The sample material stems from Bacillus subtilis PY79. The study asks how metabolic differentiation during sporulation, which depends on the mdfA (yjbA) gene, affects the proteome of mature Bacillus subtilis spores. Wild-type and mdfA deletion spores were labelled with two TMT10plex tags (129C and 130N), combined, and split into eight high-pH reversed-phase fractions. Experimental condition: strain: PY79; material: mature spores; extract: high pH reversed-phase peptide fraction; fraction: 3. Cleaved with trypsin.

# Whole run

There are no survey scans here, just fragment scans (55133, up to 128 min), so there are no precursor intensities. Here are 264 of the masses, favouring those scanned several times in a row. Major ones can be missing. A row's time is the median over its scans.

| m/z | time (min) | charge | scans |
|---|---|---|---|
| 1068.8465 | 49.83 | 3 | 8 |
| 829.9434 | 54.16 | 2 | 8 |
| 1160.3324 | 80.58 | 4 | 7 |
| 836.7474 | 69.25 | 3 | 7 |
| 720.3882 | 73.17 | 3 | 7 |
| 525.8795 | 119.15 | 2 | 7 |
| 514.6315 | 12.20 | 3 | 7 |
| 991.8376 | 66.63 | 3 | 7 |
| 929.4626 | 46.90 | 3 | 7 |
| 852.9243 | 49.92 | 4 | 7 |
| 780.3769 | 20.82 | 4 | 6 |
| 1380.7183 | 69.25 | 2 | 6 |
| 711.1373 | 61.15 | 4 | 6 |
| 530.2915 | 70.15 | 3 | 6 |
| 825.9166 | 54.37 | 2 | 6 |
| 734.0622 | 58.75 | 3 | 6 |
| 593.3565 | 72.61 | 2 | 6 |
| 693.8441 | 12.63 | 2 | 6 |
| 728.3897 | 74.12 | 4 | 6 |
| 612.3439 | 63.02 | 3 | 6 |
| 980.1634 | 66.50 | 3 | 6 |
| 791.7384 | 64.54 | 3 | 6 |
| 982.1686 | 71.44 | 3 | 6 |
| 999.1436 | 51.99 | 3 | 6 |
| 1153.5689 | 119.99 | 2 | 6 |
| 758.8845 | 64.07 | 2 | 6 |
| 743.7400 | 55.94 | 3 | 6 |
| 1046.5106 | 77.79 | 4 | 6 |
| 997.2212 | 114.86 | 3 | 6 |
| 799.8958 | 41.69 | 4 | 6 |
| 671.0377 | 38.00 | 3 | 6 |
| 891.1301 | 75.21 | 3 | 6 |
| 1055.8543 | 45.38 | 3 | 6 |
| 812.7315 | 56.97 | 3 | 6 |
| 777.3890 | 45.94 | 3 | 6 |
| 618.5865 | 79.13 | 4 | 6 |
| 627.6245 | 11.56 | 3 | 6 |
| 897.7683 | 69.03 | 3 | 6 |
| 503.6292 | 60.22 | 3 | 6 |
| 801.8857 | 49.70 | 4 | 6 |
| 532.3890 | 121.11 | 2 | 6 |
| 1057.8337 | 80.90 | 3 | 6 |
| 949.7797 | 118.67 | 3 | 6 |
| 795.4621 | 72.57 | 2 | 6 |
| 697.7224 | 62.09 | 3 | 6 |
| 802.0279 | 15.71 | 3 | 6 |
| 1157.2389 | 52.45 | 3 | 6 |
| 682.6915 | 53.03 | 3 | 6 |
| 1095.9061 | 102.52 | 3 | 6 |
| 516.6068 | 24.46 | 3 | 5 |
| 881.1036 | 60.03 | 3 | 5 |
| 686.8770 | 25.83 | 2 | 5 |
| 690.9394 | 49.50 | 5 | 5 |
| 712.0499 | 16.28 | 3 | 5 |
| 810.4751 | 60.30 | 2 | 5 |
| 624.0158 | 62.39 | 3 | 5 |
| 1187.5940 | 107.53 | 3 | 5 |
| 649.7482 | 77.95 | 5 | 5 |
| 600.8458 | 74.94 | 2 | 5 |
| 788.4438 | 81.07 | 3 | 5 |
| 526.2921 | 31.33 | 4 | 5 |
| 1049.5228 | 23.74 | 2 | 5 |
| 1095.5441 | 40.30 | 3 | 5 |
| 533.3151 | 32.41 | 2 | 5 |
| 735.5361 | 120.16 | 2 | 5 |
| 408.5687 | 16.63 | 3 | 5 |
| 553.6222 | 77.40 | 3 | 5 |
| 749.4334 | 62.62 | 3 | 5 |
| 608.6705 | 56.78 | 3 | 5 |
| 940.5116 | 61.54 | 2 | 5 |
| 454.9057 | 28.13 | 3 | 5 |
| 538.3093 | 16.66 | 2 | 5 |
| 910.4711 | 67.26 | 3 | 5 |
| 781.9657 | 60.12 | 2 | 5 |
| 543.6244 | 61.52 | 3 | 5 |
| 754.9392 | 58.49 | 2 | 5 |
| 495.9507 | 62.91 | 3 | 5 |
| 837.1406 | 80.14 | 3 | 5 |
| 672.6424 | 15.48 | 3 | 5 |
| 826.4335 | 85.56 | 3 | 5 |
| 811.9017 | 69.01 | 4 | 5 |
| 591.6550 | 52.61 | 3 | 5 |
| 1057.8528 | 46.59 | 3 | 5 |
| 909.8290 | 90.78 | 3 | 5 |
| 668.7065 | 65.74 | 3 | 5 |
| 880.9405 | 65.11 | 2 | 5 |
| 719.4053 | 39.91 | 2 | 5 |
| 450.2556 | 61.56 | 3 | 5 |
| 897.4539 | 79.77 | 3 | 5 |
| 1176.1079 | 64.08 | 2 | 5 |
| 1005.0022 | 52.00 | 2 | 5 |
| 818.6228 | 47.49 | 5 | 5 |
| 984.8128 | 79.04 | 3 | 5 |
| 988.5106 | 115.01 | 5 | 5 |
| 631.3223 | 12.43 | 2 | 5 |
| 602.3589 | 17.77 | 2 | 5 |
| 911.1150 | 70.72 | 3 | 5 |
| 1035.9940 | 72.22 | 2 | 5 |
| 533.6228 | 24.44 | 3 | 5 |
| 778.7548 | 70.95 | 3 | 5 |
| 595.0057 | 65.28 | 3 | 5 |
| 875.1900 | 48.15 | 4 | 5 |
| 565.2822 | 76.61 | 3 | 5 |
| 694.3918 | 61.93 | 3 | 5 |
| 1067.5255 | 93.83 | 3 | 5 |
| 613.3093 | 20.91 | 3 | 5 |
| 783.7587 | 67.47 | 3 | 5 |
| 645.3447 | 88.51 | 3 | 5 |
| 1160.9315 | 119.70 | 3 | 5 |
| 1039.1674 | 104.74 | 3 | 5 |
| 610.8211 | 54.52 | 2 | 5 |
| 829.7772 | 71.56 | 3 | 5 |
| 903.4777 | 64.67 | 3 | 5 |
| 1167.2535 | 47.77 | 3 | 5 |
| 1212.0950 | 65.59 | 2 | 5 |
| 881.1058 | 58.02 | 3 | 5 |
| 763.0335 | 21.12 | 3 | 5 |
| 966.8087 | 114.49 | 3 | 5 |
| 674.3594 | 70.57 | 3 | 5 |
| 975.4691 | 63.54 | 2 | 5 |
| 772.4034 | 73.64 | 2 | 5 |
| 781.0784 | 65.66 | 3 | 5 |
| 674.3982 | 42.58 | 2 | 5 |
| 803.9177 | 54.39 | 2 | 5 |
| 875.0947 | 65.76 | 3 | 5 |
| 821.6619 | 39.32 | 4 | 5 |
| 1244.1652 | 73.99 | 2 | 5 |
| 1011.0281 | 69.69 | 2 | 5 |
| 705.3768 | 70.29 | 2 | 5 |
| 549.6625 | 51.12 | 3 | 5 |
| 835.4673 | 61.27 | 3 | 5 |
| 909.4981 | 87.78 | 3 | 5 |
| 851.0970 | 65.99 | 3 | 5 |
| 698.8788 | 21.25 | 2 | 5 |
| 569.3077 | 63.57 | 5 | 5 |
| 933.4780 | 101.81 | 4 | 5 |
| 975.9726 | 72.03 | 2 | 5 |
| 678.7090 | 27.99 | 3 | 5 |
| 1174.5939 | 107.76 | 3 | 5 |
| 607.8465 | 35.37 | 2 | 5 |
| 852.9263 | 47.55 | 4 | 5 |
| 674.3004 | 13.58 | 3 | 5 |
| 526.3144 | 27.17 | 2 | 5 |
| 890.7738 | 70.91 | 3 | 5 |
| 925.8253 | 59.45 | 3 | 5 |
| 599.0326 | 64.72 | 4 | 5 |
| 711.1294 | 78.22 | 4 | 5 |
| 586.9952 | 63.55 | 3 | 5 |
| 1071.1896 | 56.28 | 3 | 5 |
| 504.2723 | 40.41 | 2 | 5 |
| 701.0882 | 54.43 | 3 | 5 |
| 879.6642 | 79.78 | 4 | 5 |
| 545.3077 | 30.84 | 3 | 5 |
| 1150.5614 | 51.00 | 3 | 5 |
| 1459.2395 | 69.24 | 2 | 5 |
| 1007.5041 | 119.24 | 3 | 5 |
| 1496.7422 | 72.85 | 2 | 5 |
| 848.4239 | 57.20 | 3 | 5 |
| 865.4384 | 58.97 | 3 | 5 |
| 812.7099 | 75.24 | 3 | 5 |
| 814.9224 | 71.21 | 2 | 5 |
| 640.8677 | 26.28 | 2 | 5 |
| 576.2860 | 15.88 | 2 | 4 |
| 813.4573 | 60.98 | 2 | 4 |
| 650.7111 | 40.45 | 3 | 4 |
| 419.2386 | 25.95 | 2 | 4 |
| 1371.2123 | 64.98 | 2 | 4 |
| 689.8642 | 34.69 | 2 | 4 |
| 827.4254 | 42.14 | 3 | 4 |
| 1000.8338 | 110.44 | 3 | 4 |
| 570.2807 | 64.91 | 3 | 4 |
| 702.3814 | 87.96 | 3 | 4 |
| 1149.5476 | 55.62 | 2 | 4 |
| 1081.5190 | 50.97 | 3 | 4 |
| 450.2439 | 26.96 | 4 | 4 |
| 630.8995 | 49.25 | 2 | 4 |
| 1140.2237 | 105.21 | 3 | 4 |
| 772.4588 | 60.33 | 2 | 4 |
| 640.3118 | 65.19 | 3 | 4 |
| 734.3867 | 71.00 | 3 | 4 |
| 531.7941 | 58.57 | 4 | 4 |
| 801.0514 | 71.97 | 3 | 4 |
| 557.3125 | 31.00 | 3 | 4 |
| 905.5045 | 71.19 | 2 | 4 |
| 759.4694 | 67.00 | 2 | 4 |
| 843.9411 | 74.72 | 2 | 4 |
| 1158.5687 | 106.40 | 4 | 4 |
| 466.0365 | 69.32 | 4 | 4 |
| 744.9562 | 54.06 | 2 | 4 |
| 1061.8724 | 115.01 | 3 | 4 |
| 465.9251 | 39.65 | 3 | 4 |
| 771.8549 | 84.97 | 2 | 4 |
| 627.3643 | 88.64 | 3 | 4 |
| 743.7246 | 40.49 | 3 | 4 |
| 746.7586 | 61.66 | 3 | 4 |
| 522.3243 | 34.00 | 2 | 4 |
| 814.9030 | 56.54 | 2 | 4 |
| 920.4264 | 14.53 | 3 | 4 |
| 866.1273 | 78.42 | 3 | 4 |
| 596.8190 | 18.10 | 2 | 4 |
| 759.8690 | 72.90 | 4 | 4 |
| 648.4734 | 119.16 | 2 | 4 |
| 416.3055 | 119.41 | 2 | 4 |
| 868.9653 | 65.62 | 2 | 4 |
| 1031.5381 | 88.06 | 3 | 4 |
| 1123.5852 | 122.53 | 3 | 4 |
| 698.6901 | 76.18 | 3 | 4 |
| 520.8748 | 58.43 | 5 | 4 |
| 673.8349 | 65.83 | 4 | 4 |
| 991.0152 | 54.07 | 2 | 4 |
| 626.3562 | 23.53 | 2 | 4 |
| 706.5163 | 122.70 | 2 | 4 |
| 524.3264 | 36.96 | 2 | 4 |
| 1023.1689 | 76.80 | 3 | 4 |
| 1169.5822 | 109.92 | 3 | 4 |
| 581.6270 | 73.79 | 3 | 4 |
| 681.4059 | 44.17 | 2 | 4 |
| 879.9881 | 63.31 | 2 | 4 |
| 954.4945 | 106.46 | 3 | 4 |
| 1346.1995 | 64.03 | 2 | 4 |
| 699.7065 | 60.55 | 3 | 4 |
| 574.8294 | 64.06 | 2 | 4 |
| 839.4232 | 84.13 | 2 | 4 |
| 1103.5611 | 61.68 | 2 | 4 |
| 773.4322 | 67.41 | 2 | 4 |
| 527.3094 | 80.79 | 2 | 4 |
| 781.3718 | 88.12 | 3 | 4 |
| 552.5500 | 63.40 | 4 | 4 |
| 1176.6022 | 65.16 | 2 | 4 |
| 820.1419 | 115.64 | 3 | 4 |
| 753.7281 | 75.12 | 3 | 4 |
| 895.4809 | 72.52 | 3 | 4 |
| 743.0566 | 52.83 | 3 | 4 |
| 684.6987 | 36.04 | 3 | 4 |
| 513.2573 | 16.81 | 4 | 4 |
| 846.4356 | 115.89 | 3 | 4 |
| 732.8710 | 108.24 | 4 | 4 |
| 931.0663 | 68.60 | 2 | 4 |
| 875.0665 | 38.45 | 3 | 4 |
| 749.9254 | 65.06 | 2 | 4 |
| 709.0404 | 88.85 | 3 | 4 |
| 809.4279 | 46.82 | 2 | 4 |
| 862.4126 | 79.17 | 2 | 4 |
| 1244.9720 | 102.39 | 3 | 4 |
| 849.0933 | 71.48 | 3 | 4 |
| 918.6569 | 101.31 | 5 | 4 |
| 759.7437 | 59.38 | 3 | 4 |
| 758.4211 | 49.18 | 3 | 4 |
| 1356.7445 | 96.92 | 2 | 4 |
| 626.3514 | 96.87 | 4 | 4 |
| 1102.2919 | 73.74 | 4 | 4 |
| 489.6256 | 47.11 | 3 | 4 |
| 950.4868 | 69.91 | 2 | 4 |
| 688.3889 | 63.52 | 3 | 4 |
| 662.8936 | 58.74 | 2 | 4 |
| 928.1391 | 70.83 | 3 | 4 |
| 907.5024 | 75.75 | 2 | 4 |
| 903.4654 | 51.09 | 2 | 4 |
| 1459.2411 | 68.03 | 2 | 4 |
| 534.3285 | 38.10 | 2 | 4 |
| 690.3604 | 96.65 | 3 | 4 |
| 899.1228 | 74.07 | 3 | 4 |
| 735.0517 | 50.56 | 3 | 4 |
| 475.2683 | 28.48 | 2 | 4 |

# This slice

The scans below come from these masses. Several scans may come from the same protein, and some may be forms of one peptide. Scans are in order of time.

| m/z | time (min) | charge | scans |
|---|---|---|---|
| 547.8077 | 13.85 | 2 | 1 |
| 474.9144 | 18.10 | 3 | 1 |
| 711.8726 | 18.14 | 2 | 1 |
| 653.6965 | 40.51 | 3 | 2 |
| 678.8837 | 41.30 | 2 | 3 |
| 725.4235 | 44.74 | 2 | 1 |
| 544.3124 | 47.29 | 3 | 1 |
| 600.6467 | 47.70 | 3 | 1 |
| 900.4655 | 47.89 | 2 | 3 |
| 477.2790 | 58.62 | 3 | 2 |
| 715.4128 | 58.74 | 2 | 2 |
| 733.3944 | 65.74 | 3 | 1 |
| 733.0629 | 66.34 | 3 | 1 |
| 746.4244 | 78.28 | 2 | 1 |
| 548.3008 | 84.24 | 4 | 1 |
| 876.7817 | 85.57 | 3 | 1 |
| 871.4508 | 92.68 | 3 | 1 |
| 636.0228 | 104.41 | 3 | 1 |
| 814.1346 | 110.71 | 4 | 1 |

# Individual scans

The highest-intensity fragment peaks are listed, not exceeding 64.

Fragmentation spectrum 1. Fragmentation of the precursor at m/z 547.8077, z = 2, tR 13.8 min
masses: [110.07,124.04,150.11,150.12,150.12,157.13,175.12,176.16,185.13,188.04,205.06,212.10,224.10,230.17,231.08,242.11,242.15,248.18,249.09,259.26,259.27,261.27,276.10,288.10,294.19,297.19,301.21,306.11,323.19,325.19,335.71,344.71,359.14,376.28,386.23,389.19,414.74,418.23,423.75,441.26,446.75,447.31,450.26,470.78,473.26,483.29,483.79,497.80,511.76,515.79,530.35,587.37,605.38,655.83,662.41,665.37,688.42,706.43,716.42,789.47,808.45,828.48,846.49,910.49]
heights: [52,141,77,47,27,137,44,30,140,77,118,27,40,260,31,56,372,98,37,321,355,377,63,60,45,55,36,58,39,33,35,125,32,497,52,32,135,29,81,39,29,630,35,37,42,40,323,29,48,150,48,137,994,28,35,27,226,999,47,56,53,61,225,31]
Peak labels: 376.28: y1 | 447.31: y2 | 605.38: y4 | 706.43: y5 | 910.49: y7 | 185.13: b2 | 242.15: b3 | 389.19: b4 | 530.35: y3-H2O | 587.37: y4-H2O | 294.19: y4-H2O++ | 688.42: y5-H2O | 344.71: y5-H2O++ | 789.47: y6-CH4SO | 418.23: y6-H2O++ | 846.49: y7-CH4SO | 446.75: y7-H2O++ | 325.19: b4-CH4SO | 157.13: a2 | 205.06: internal GM(ox) | 231.08: internal M(ox)T-H2O | 249.09: internal M(ox)T | 276.10: internal AGM(ox) | 288.10: internal GM(ox)T-H2O | 306.11: internal GM(ox)T | 230.17: whole tag
Hits: {"LAGM(ox)TGTAK(tmt)": 0.99}
Protein: Protein translocase subunit SecA (secA, P28366)

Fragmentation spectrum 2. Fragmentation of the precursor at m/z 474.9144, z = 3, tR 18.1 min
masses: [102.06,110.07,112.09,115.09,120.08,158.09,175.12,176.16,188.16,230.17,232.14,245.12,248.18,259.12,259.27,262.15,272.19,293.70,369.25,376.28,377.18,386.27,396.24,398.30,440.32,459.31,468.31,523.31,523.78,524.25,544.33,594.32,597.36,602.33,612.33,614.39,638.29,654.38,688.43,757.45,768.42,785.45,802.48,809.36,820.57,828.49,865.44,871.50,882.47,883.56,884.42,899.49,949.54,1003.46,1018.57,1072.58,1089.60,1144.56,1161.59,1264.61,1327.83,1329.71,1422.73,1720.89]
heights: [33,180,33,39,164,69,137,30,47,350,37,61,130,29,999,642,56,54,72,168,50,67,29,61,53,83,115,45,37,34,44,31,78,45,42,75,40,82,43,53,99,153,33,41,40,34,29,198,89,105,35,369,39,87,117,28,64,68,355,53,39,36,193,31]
Peak labels: 175.12: y1 | 262.15: y2 | 377.18: y3 | 524.25: y4 | 638.29: y5 | 809.36: y7 | 614.39: b3 | 785.45: b5 | 899.49: b6 | 523.78: b7++ | 1161.59: b8 | 158.09: y1-NH3 | 245.12: y2-NH3 | 468.31: b2-NH3 | 597.36: b3-NH3 | 654.38: b4-NH3 | 768.42: b5-NH3 | 882.47: b6-NH3 | 1144.56: b8-NH3 | 757.45: a5 | 871.50: a6 | 1422.73: prec | 102.06: imm E | 112.09: imm R-NH3 | 120.08: imm F | 230.17: whole tag
Hits: {"(tmt)-RVEGNNFDSR": 0.99}
Protein: Protein translocase subunit SecA (secA, P28366)

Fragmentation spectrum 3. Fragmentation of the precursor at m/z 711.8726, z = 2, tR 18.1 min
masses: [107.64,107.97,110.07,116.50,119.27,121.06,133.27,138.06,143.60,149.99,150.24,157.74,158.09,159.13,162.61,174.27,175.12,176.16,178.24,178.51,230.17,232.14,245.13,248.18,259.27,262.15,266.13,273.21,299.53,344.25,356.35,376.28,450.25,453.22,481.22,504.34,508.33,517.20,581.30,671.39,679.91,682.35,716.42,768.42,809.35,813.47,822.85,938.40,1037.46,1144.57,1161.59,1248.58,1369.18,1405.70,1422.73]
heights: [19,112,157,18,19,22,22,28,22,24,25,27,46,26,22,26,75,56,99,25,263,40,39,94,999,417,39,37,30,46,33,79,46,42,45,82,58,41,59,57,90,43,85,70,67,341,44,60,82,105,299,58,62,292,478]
Same neutral mass as scan 2, at another charge and at about the same time. The peaks in common include that scan's b8, y1, y2 and y7.
Peak labels: 175.12: y1 | 262.15: y2 | 809.35: y7 | 938.40: y8 | 1037.46: y9 | 450.25: b6++ | 1161.59: b8 | 581.30: b8++ | 158.09: y1-NH3 | 245.13: y2-NH3 | 768.42: b5-NH3 | 1422.73: prec | 230.17: whole tag
Hits: {"(tmt)-RVEGNNFDSR": 0.90}
Protein: Protein translocase subunit SecA (secA, P28366)

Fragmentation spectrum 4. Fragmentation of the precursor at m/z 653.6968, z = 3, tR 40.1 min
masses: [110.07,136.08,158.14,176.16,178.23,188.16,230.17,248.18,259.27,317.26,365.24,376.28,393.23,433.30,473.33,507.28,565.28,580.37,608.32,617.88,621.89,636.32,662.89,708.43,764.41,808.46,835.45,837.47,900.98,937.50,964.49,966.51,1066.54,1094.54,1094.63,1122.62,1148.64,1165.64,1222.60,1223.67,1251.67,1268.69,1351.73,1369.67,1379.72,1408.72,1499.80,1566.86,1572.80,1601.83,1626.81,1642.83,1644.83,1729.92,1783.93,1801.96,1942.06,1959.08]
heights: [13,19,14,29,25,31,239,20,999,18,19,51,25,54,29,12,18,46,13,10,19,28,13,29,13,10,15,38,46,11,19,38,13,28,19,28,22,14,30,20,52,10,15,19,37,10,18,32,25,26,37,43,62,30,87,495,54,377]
Peak labels: 376.28: y1 | 433.30: y2 | 580.37: y3 | 708.43: y4 | 837.47: y5 | 966.51: y6 | 1566.86: y9 | 393.23: b1 | 507.28: b2 | 636.32: b3 | 1122.62: b5 | 1251.67: b6 | 1379.72: b7 | 365.24: a1 | 608.32: a3 | 1094.63: a5 | 1223.67: a6 | 1351.73: a7 | 1959.08: prec | 136.08: imm Y | 230.17: whole tag
Hits: {"(tmt)-YNEK(tmt)EEQFGK(tmt)": 0.90}
Protein: Protein translocase subunit SecA (secA, P28366)

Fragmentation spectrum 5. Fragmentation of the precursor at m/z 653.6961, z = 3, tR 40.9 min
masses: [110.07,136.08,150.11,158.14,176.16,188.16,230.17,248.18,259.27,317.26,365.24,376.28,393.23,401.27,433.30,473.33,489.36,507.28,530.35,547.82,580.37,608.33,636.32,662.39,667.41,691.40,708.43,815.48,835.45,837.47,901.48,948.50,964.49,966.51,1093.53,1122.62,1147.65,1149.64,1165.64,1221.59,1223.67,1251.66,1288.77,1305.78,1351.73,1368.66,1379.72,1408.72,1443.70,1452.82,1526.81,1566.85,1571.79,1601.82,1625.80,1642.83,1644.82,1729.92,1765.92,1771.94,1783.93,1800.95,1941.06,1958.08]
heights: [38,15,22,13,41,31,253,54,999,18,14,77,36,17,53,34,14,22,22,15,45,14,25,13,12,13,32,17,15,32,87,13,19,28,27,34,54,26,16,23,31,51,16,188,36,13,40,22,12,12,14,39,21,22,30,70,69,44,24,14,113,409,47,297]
The same precursor as scan 4. The peaks in common include scan 4's b7, y1, y2, y3, y4, y5, y6 and y9.
Peak labels: 376.28: y1 | 433.30: y2 | 580.37: y3 | 708.43: y4 | 837.47: y5 | 966.51: y6 | 662.39: y7++ | 1452.82: y8 | 1566.85: y9 | 393.23: b1 | 507.28: b2 | 636.32: b3 | 1122.62: b5 | 1251.66: b6 | 1379.72: b7 | 1526.81: b8 | 691.40: y4-NH3 | 948.50: y6-H2O | 365.24: a1 | 608.33: a3 | 1223.67: a6 | 1351.73: a7 | 136.08: imm Y | 230.17: whole tag
Hits: {"(tmt)-YNEK(tmt)EEQFGK(tmt)": 0.99}
Protein: Protein translocase subunit SecA (secA, P28366)

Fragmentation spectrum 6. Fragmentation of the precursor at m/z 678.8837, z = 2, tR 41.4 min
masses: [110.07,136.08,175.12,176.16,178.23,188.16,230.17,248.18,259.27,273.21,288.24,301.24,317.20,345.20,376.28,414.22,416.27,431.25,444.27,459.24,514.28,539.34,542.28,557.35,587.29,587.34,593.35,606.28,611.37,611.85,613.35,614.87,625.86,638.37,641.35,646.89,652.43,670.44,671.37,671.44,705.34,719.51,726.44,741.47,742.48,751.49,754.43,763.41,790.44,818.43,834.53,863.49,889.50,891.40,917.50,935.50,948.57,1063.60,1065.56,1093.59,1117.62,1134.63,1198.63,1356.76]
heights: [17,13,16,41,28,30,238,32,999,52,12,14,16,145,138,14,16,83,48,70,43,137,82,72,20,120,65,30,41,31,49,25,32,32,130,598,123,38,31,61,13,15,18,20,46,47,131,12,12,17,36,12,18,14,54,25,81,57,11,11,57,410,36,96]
Peak labels: 376.28: y1 | 539.34: y2 | 652.43: y3 | 751.49: y4 | 345.20: b1 | 459.24: b2 | 606.28: b3 | 705.34: b4 | 818.43: b5 | 834.53: y5-CH4SO | 948.57: y6-CH4SO | 542.28: b3-CH4SO | 641.35: b4-CH4SO | 754.43: b5-CH4SO | 917.50: b6-CH4SO | 317.20: a1 | 431.25: a2 | 646.89: prec-CH4SO++ | 1356.76: prec | 136.08: imm Y | 230.17: whole tag
Hits: {"(tmt)-DNM(ox)VLYK(tmt)": 0.99}
Protein: Protein translocase subunit SecA (secA, P28366)

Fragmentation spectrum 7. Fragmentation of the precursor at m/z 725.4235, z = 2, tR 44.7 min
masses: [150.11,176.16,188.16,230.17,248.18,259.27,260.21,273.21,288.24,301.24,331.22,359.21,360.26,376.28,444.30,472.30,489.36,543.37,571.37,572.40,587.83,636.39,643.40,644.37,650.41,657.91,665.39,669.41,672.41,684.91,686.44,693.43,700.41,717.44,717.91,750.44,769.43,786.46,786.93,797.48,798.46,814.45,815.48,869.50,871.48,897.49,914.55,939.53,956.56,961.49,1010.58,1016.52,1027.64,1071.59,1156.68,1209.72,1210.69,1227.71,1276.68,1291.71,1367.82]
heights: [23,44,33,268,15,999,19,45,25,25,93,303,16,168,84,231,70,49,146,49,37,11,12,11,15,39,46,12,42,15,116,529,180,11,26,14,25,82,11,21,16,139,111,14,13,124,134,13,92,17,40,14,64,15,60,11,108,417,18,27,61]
Peak labels: 376.28: y1 | 489.36: y2 | 636.39: y3 | 750.44: y4 | 359.21: b1 | 472.30: b2 | 571.37: b3 | 700.41: b4 | 814.45: b5 | 961.49: b6 | 572.40: y3-CH4SO | 686.44: y4-CH4SO | 815.48: y5-CH4SO | 914.55: y6-CH4SO | 1027.64: y7-CH4SO | 897.49: b6-CH4SO | 1010.58: b7-CH4SO | 331.22: a1 | 444.30: a2 | 543.37: a3 | 672.41: a4 | 786.46: a5 | 693.43: prec-CH4SO++ | 230.17: whole tag
Hits: {"(tmt)-EIVENM(ox)IK(tmt)": 0.99}
Protein: Protein translocase subunit SecA (secA, P28366)

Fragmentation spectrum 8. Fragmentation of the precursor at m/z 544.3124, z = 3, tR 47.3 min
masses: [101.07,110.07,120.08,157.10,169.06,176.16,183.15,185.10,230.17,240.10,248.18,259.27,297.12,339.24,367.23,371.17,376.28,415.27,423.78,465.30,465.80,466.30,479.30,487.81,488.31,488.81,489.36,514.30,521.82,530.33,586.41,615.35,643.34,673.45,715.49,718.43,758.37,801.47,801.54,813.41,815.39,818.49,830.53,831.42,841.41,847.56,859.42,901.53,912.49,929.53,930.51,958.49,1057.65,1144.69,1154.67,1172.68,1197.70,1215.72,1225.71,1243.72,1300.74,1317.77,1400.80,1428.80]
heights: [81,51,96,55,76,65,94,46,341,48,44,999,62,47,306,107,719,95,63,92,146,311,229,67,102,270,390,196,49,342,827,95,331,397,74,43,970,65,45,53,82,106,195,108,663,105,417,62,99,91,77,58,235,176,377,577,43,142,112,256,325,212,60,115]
Peak labels: 376.28: y1 | 489.36: y2 | 586.41: y3 | 673.45: y4 | 367.23: b1 | 514.30: b2 | 643.34: b3 | 758.37: b4 | 859.42: b5 | 958.49: b6 | 841.41: b5-H2O | 339.24: a1 | 615.35: a3 | 831.42: a5 | 110.07: imm H | 120.08: imm F | 230.17: whole tag
Hits: {"(tmt)-HFEDTVSPIK(tmt)": 0.99}
Protein: Uncharacterized protein YurQ (yurQ, O32158)

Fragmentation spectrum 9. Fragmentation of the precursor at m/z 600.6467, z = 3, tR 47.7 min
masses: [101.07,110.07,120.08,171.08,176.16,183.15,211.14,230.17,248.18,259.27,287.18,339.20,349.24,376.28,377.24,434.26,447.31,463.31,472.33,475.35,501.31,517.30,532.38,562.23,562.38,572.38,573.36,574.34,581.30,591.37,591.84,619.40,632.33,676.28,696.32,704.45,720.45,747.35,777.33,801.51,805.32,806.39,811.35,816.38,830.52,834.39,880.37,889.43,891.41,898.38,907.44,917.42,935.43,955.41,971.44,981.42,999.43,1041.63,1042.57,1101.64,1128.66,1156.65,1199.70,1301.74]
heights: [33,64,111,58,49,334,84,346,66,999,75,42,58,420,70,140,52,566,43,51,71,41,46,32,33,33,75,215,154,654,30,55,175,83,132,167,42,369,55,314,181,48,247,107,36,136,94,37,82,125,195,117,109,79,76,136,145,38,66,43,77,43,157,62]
Peak labels: 376.28: y1 | 463.31: y2 | 591.37: y3 | 704.45: y4 | 801.51: y5 | 377.24: b1 | 434.26: b2 | 581.30: b3 | 696.32: b4 | 811.35: b5 | 898.38: b6 | 999.43: b7 | 573.36: y3-H2O | 574.34: y3-NH3 | 287.18: y3-H2O++ | 517.30: b3-CH4SO | 632.33: b4-CH4SO | 747.35: b5-CH4SO | 834.39: b6-CH4SO | 880.37: b6-H2O | 935.43: b7-CH4SO | 981.42: b7-H2O | 349.24: a1 | 971.44: a7 | 183.15: internal PI-CO | 211.14: internal PI | 339.20: internal PIQ | 101.07: imm Q | 120.08: imm F | 230.17: whole tag
Hits: {"(tmt)-FGM(ox)DDSTPIQSK(tmt)": 0.99}
Protein: Protein translocase subunit SecA (secA, P28366)

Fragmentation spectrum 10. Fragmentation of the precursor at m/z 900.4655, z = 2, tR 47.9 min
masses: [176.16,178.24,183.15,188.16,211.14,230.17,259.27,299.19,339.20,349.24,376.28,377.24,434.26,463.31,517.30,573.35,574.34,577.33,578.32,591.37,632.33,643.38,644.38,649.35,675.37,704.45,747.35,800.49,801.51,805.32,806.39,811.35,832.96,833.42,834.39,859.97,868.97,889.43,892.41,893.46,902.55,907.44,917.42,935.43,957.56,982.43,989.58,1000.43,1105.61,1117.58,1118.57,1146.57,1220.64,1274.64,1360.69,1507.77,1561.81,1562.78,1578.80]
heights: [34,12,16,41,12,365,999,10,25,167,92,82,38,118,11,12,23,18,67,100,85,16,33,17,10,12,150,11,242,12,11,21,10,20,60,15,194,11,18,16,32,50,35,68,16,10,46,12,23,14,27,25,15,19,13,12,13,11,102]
Same neutral mass as scan 9, at another charge and at about the same time. Shared peaks include that scan's b1, b2, b5, y1, y2, y3, y4 and y5.
Peak labels: 376.28: y1 | 463.31: y2 | 591.37: y3 | 704.45: y4 | 801.51: y5 | 902.55: y6 | 989.58: y7 | 377.24: b1 | 434.26: b2 | 811.35: b5 | 573.35: y3-H2O | 574.34: y3-NH3 | 517.30: b3-CH4SO | 632.33: b4-CH4SO | 747.35: b5-CH4SO | 834.39: b6-CH4SO | 935.43: b7-CH4SO | 349.24: a1 | 339.20: internal PIQ | 230.17: whole tag
Hits: {"(tmt)-FGM(ox)DDSTPIQSK(tmt)": 0.99}
Protein: Protein translocase subunit SecA (secA, P28366)

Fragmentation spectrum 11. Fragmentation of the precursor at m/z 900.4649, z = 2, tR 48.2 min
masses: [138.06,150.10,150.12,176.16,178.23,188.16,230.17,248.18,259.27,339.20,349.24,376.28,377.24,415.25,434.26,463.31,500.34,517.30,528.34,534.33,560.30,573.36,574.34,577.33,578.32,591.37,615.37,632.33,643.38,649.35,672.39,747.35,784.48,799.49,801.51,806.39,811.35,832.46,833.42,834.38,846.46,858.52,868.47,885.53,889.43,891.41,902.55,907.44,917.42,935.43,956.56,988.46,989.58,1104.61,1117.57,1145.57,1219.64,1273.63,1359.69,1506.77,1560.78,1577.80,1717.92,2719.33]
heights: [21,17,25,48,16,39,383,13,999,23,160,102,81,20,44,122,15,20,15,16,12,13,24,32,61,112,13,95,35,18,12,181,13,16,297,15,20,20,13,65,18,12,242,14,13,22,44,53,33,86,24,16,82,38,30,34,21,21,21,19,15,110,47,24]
Same precursor as scan 10 and at about the same time. The peaks in common include scan 10's b2, b5, y1, y2, y3, y5, y6 and y7.
Peak labels: 376.28: y1 | 463.31: y2 | 591.37: y3 | 801.51: y5 | 902.55: y6 | 989.58: y7 | 1104.61: y8 | 1219.64: y9 | 377.24: b1 | 434.26: b2 | 811.35: b5 | 573.36: y3-H2O | 574.34: y3-NH3 | 784.48: y5-NH3 | 885.53: y6-NH3 | 1359.69: y11-CH4SO | 517.30: b3-CH4SO | 632.33: b4-CH4SO | 747.35: b5-CH4SO | 834.38: b6-CH4SO | 935.43: b7-CH4SO | 1145.57: b9-CH4SO | 1273.63: b10-CH4SO | 349.24: a1 | 868.47: prec-CH4SO++ | 339.20: internal PIQ | 230.17: whole tag
Hits: {"(tmt)-FGM(ox)DDSTPIQSK(tmt)": 0.99}
Protein: Protein translocase subunit SecA (secA, P28366)

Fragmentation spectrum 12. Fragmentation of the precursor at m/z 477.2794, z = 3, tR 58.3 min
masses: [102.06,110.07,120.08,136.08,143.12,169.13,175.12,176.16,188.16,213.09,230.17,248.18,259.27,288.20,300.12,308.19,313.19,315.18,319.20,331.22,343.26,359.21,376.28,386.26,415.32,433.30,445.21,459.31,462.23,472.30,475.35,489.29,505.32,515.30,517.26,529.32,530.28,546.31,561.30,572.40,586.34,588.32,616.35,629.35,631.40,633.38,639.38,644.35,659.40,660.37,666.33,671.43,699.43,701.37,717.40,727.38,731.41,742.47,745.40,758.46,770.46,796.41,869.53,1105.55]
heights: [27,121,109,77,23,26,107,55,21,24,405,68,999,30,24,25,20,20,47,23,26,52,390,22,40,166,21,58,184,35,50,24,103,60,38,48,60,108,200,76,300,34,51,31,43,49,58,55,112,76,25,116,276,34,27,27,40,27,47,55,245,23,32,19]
Peak labels: 175.12: y1 | 462.23: y4 | 561.30: y5 | 660.37: y6 | 731.41: y7 | 359.21: b1 | 472.30: b2 | 529.32: b3 | 586.34: b4 | 699.43: b5 | 770.46: b6 | 869.53: b7 | 445.21: y4-NH3 | 331.22: a1 | 671.43: a5 | 742.47: a6 | 102.06: imm E | 230.17: whole tag
Hits: {"(tmt)-ELGGLAVVGTER": 0.99}
Protein: Protein translocase subunit SecA (secA, P28366)

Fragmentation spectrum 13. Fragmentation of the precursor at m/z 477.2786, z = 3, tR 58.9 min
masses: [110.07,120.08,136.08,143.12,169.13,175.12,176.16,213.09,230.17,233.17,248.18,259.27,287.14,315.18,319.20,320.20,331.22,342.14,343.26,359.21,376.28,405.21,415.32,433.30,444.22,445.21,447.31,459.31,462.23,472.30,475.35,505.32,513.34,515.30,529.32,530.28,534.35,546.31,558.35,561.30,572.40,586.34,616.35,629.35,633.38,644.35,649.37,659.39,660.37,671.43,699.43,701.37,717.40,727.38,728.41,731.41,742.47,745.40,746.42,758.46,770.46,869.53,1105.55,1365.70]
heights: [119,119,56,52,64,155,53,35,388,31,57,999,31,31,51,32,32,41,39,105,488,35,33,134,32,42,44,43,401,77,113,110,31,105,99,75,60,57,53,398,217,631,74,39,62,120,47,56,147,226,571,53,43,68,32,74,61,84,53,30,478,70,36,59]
The same precursor as scan 12. Shared peaks include that scan's b5, b6, b7, y1, y4, y5, y6 and y7.
Peak labels: 175.12: y1 | 405.21: y3 | 462.23: y4 | 561.30: y5 | 660.37: y6 | 731.41: y7 | 359.21: b1 | 472.30: b2 | 529.32: b3 | 586.34: b4 | 699.43: b5 | 770.46: b6 | 869.53: b7 | 287.14: y2-NH3 | 444.22: y4-H2O | 445.21: y4-NH3 | 331.22: a1 | 558.35: a4 | 671.43: a5 | 742.47: a6 | 230.17: whole tag
Hits: {"(tmt)-ELGGLAVVGTER": 0.99}
Protein: Protein translocase subunit SecA (secA, P28366)

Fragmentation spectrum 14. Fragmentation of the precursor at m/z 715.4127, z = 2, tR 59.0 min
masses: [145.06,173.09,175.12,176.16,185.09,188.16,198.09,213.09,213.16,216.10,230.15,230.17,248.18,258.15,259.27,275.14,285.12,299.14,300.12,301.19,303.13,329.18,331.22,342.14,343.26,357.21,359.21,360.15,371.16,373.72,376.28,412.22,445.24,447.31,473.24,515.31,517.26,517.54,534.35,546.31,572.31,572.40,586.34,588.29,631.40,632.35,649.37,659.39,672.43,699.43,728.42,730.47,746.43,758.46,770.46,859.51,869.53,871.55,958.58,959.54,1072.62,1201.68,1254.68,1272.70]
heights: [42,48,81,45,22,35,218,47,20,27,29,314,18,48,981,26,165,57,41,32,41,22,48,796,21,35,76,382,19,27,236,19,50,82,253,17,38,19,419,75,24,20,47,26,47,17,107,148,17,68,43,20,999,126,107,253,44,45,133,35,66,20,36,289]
The same neutral mass as scan 13, in a different charge state and at about the same time. The peaks in common include scan 13's b1, b4, b5, b6, b7 and y1.
Peak labels: 175.12: y1 | 359.21: b1 | 586.34: b4 | 699.43: b5 | 770.46: b6 | 869.53: b7 | 331.22: a1 | 230.17: whole tag
Hits: {"(tmt)-ELGGLAVVGTER": 0.90}
Protein: Protein translocase subunit SecA (secA, P28366)

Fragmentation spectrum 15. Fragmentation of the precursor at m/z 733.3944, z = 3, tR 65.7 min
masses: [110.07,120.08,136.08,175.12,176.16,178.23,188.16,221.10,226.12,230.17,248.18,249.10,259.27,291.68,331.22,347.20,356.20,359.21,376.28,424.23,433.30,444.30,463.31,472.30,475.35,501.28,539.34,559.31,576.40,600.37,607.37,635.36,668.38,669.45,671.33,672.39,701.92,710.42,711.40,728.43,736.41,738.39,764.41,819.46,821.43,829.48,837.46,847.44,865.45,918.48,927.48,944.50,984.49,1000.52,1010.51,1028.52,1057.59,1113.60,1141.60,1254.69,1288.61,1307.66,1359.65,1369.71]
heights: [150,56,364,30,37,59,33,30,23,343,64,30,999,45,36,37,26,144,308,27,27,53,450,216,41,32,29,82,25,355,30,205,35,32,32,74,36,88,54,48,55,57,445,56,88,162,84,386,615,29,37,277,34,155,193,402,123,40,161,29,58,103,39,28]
Peak labels: 376.28: y1 | 463.31: y2 | 600.37: y3 | 728.43: y4 | 829.48: y5 | 944.50: y6 | 1057.59: y7 | 359.21: b1 | 472.30: b2 | 635.36: b3 | 764.41: b4 | 865.45: b5 | 1028.52: b6 | 1141.60: b7 | 1254.69: b8 | 1369.71: b9 | 291.68: y3-H2O++ | 710.42: y4-H2O | 711.40: y4-NH3 | 356.20: y4-NH3++ | 927.48: y6-NH3 | 847.44: b5-H2O | 1010.51: b6-H2O | 331.22: a1 | 444.30: a2 | 607.37: a3 | 736.41: a4 | 837.46: a5 | 1000.52: a6 | 1113.60: a7 | 110.07: imm H | 136.08: imm Y | 230.17: whole tag
Hits: {"(tmt)-EIYETYIIN(deam)TQHSK(tmt)": 0.99}
Protein: Uncharacterized protein YurQ (yurQ, O32158)

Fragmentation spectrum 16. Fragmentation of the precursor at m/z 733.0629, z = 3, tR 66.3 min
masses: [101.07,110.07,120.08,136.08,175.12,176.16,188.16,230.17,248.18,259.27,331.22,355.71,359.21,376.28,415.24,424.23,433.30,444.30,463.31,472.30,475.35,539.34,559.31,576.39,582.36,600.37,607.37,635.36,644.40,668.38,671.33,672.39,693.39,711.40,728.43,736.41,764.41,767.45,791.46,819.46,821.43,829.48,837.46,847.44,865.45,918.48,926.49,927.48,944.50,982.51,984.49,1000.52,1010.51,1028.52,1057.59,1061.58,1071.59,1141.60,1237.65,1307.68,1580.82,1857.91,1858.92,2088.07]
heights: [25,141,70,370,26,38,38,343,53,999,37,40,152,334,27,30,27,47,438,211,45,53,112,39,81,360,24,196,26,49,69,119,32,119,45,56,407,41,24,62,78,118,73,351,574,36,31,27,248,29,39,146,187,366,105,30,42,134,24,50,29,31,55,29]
Against scan 15, this peptide measures about 0.99 Da lighter. The peaks in common include that scan's b5, b6, b7, y1, y2, y3, y4 and y5.
Peak labels: 376.28: y1 | 463.31: y2 | 600.37: y3 | 728.43: y4 | 829.48: y5 | 415.24: y5++ | 359.21: b1 | 472.30: b2 | 635.36: b3 | 764.41: b4 | 865.45: b5 | 1028.52: b6 | 1141.60: b7 | 582.36: y3-H2O | 711.40: y4-NH3 | 355.71: y4-H2O++ | 926.49: y6-NH3 | 847.44: b5-H2O | 1010.51: b6-H2O | 1580.82: b11-NH3 | 331.22: a1 | 444.30: a2 | 607.37: a3 | 736.41: a4 | 837.46: a5 | 1000.52: a6 | 101.07: imm Q | 110.07: imm H | 136.08: imm Y | 230.17: whole tag
Hits: {"(tmt)-EIYETYIINTQHSK(tmt)": 0.90}
Protein: Uncharacterized protein YurQ (yurQ, O32158)

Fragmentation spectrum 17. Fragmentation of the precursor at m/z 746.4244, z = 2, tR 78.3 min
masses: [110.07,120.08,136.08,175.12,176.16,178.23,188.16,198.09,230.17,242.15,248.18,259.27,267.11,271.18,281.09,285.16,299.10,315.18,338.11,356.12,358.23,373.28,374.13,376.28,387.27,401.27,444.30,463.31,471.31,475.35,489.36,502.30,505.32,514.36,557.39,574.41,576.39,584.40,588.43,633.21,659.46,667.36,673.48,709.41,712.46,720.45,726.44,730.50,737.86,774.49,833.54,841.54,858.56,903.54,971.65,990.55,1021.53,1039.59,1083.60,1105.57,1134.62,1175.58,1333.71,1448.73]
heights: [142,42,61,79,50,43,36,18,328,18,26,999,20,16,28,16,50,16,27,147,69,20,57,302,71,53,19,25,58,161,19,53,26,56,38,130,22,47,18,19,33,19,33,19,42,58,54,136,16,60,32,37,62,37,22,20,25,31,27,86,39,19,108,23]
Peak labels: 175.12: y1 | 387.27: y3 | 502.30: y4 | 1021.53: y8 | 1134.62: y9 | 358.23: b1 | 471.31: b2 | 584.40: b3 | 712.46: b4 | 990.55: b6 | 1105.57: b7 | 271.18: y2-NH3 | 136.08: imm Y | 230.17: whole tag
Hits: {"(tmt)-QLLQYDDVLR": 0.90}
Protein: Protein translocase subunit SecA (secA, P28366)

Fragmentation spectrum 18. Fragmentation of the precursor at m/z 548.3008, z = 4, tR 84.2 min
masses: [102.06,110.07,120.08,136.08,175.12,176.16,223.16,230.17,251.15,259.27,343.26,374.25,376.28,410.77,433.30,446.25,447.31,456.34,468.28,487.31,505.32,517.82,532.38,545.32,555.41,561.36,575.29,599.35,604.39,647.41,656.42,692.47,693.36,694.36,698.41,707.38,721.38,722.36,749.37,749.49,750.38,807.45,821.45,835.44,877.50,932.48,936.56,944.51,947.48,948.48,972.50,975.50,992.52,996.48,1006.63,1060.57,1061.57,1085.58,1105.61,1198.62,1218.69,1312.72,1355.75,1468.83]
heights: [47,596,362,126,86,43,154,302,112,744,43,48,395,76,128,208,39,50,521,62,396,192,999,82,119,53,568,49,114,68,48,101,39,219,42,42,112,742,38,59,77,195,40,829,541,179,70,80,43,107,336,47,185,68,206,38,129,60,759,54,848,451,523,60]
Peak labels: 175.12: y1 | 532.38: y2 | 647.41: y3 | 877.50: y5 | 992.52: y6 | 1105.61: y7 | 1218.69: y8 | 1355.75: y9 | 1468.83: y10 | 446.25: b2 | 575.29: b3 | 722.36: b4 | 835.44: b5 | 972.50: b6 | 1085.58: b7 | 975.50: y6-NH3 | 694.36: a4 | 807.45: a5 | 944.51: a6 | 223.16: internal LH-CO | 251.15: internal LH | 102.06: imm E | 110.07: imm H | 120.08: imm F | 230.17: whole tag
Hits: {"(tmt)-TDEFLHIIDTEDK(tmt)R": 0.99}
Protein: Uncharacterized protein YfjC (yfjC, O31556)
Probably mixed in: (tmt)-IIVHQDVYDEFVEK(tmt), charge 4, m/z 548.81; its peaks: 376.28: y1 | 456.34: b2 | 505.32: y2 | 555.41: b3 | 604.39: y3 | 692.47: b4 | 1312.72: b9

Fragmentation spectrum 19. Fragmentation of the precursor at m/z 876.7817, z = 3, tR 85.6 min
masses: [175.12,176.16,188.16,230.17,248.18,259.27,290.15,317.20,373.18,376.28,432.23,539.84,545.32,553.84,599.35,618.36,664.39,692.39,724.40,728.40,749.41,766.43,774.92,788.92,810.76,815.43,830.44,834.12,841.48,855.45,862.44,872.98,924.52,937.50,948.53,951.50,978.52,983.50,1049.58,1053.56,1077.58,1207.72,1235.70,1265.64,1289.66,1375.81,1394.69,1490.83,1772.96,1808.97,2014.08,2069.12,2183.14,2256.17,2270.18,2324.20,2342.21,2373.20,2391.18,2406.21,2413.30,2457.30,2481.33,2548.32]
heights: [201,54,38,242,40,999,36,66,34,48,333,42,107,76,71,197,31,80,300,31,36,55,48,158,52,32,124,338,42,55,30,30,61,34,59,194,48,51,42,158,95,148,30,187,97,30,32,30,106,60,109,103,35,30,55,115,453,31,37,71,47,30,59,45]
Peak labels: 175.12: y1 | 290.15: y2 | 317.20: b1 | 432.23: b2 | 545.32: b3 | 692.39: b4 | 749.41: b5 | 553.84: b6++ | 1235.70: b7 | 618.36: b7++ | 724.40: b9++ | 788.92: b10++ | 862.44: b11++ | 983.50: b13++ | 373.18: y3-CH4SO | 599.35: y5-CH4SO | 728.40: y6-CH4SO | 841.48: y7-CH4SO | 1772.96: b12-CH4SO | 664.39: a4 | 1207.72: a7 | 855.45: prec-CH4SO+++ | 230.17: whole tag
Hits: {"(tmt)-SDIFGK(tmt)EPDEM(ox)LELIM(ox)DR": 0.99}
Protein: Protein translocase subunit SecA (secA, P28366)

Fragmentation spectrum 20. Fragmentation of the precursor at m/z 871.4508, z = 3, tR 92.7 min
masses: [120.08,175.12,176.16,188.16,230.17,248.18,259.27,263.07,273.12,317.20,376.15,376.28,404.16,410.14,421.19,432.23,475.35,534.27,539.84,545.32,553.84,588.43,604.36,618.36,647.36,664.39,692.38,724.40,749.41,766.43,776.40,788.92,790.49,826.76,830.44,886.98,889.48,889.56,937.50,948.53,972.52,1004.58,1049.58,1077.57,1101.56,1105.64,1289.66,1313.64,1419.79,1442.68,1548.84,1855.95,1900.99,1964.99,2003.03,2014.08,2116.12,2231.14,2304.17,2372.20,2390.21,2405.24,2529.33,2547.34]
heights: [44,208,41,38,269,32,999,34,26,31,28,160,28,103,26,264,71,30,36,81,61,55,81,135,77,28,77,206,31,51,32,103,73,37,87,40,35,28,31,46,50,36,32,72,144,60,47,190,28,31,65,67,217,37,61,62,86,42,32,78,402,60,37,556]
Against scan 19, the neutral mass is about 15.99 Da lighter. The peaks in common include that scan's b3, b4, b5, b6++, b7++, b9++, b10++ and y1.
Peak labels: 175.12: y1 | 421.19: y3 | 534.27: y4 | 647.36: y5 | 776.40: y6 | 889.48: y7 | 317.20: b1 | 432.23: b2 | 545.32: b3 | 692.38: b4 | 749.41: b5 | 553.84: b6++ | 618.36: b7++ | 724.40: b9++ | 788.92: b10++ | 273.12: y2-NH3 | 404.16: y3-NH3 | 972.52: y8-CH4SO | 1101.56: y9-CH4SO | 1313.64: y11-CH4SO | 1442.68: y12-CH4SO | 664.39: a4 | 120.08: imm F | 230.17: whole tag
Hits: {"(tmt)-SDIFGK(tmt)EPDEM(ox)LELIMDR": 0.99}
Protein: Protein translocase subunit SecA (secA, P28366)

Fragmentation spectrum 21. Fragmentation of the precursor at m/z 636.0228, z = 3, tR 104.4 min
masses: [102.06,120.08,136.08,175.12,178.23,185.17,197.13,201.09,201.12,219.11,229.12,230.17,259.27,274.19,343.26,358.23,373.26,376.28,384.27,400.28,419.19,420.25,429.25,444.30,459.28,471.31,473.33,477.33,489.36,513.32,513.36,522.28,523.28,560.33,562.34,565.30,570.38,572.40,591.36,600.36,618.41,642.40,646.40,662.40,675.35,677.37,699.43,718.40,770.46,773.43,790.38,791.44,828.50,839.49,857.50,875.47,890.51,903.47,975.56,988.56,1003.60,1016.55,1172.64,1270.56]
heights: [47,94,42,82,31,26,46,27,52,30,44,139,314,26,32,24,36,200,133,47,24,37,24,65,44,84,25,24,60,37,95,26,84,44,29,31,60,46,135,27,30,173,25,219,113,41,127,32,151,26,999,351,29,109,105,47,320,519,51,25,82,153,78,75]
Peak labels: 175.12: y1 | 274.19: y2 | 373.26: y3 | 444.30: y4 | 591.36: y5 | 662.40: y6 | 791.44: y7 | 890.51: y8 | 1003.60: y9 | 358.23: b2 | 459.28: b3 | 560.33: b4 | 675.35: b5 | 790.38: b6 | 903.47: b7 | 1016.55: b8 | 773.43: y7-H2O | 875.47: a7 | 988.56: a8 | 201.09: internal EA | 201.12: internal DL-CO | 219.11: internal AF | 229.12: internal DL | 419.19: internal EAFA | 102.06: imm E | 120.08: imm F | 230.17: whole tag
Hits: {"(tmt)-GATTDDLLVEAFAVVR": 0.99}
Protein: Protein translocase subunit SecA (secA, P28366)

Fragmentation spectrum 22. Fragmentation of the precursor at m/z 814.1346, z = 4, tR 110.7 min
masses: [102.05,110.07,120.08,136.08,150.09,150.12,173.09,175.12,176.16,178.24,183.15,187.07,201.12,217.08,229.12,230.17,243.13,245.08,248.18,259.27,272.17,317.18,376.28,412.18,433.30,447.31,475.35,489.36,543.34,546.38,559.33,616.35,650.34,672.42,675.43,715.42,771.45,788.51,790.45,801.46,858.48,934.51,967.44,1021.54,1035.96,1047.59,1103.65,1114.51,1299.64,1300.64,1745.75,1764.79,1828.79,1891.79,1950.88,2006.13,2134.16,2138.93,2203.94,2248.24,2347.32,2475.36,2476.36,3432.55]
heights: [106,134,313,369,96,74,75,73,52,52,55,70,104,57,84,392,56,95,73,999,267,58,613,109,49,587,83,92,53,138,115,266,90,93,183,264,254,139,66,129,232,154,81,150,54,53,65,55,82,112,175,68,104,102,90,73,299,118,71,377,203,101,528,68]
Peak labels: 376.28: y1 | 447.31: y2 | 546.38: y3 | 675.43: y4 | 790.45: y5 | 650.34: b3 | 967.44: b6 | 1114.51: b7 | 1745.75: b12 | 1828.79: b13-CH4SO | 2203.94: b16-H2O | 102.05: imm E | 110.07: imm H | 120.08: imm F | 136.08: imm Y | 230.17: whole tag
Hits: {"(tmt)-EYQMEGFAM(ox)FEHM(ox)IESIEDEVAK(tmt)": 0.90}
Protein: Protein translocase subunit SecA (secA, P28366)

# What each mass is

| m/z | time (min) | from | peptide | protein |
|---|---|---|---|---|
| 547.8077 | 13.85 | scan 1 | LAGM(ox)TGTAK(tmt) | secA |
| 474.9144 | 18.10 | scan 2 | (tmt)-RVEGNNFDSR | secA |
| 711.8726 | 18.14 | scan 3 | (tmt)-RVEGNNFDSR | secA |
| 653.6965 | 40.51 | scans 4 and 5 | (tmt)-YNEK(tmt)EEQFGK(tmt) | secA |
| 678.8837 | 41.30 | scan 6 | (tmt)-DNM(ox)VLYK(tmt) | secA |
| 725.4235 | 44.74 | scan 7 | (tmt)-EIVENM(ox)IK(tmt) | secA |
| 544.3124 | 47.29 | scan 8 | (tmt)-HFEDTVSPIK(tmt) | yurQ |
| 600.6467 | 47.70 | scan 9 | (tmt)-FGM(ox)DDSTPIQSK(tmt) | secA |
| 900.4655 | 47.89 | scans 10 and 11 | (tmt)-FGM(ox)DDSTPIQSK(tmt) | secA |
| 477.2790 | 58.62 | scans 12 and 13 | (tmt)-ELGGLAVVGTER | secA |
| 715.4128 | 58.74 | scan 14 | (tmt)-ELGGLAVVGTER | secA |
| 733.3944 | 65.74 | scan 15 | (tmt)-EIYETYIIN(deam)TQHSK(tmt) | yurQ |
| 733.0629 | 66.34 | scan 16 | (tmt)-EIYETYIINTQHSK(tmt) | yurQ |
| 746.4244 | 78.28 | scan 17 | (tmt)-QLLQYDDVLR | secA |
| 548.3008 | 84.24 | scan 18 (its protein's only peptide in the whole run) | (tmt)-TDEFLHIIDTEDK(tmt)R | yfjC (rests on one peptide) |
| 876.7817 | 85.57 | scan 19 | (tmt)-SDIFGK(tmt)EPDEM(ox)LELIM(ox)DR | secA |
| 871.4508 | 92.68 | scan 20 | (tmt)-SDIFGK(tmt)EPDEM(ox)LELIMDR | secA |
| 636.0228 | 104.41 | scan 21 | (tmt)-GATTDDLLVEAFAVVR | secA |
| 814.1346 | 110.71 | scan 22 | (tmt)-EYQMEGFAM(ox)FEHM(ox)IESIEDEVAK(tmt) | secA |

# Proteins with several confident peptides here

- Scans 1, 2, 3, 4, 5, 6, 7, 9, 10, 11, 12, 13, 14, 17, 19, 20, 21 and 22: 11 peptides of Protein translocase subunit SecA (secA, P28366). These scans cover residues 55-70, 187-193, 367-375, 501-512, 561-572, 584-593, 595-604, 625-632, 674-691, 696-705 and 751-773 of its 841 residues.
- Scans 8, 15 and 16: 2 peptides of Uncharacterized protein YurQ (yurQ, O32158). These scans cover residues 72-81 and 102-115 of its 124 residues.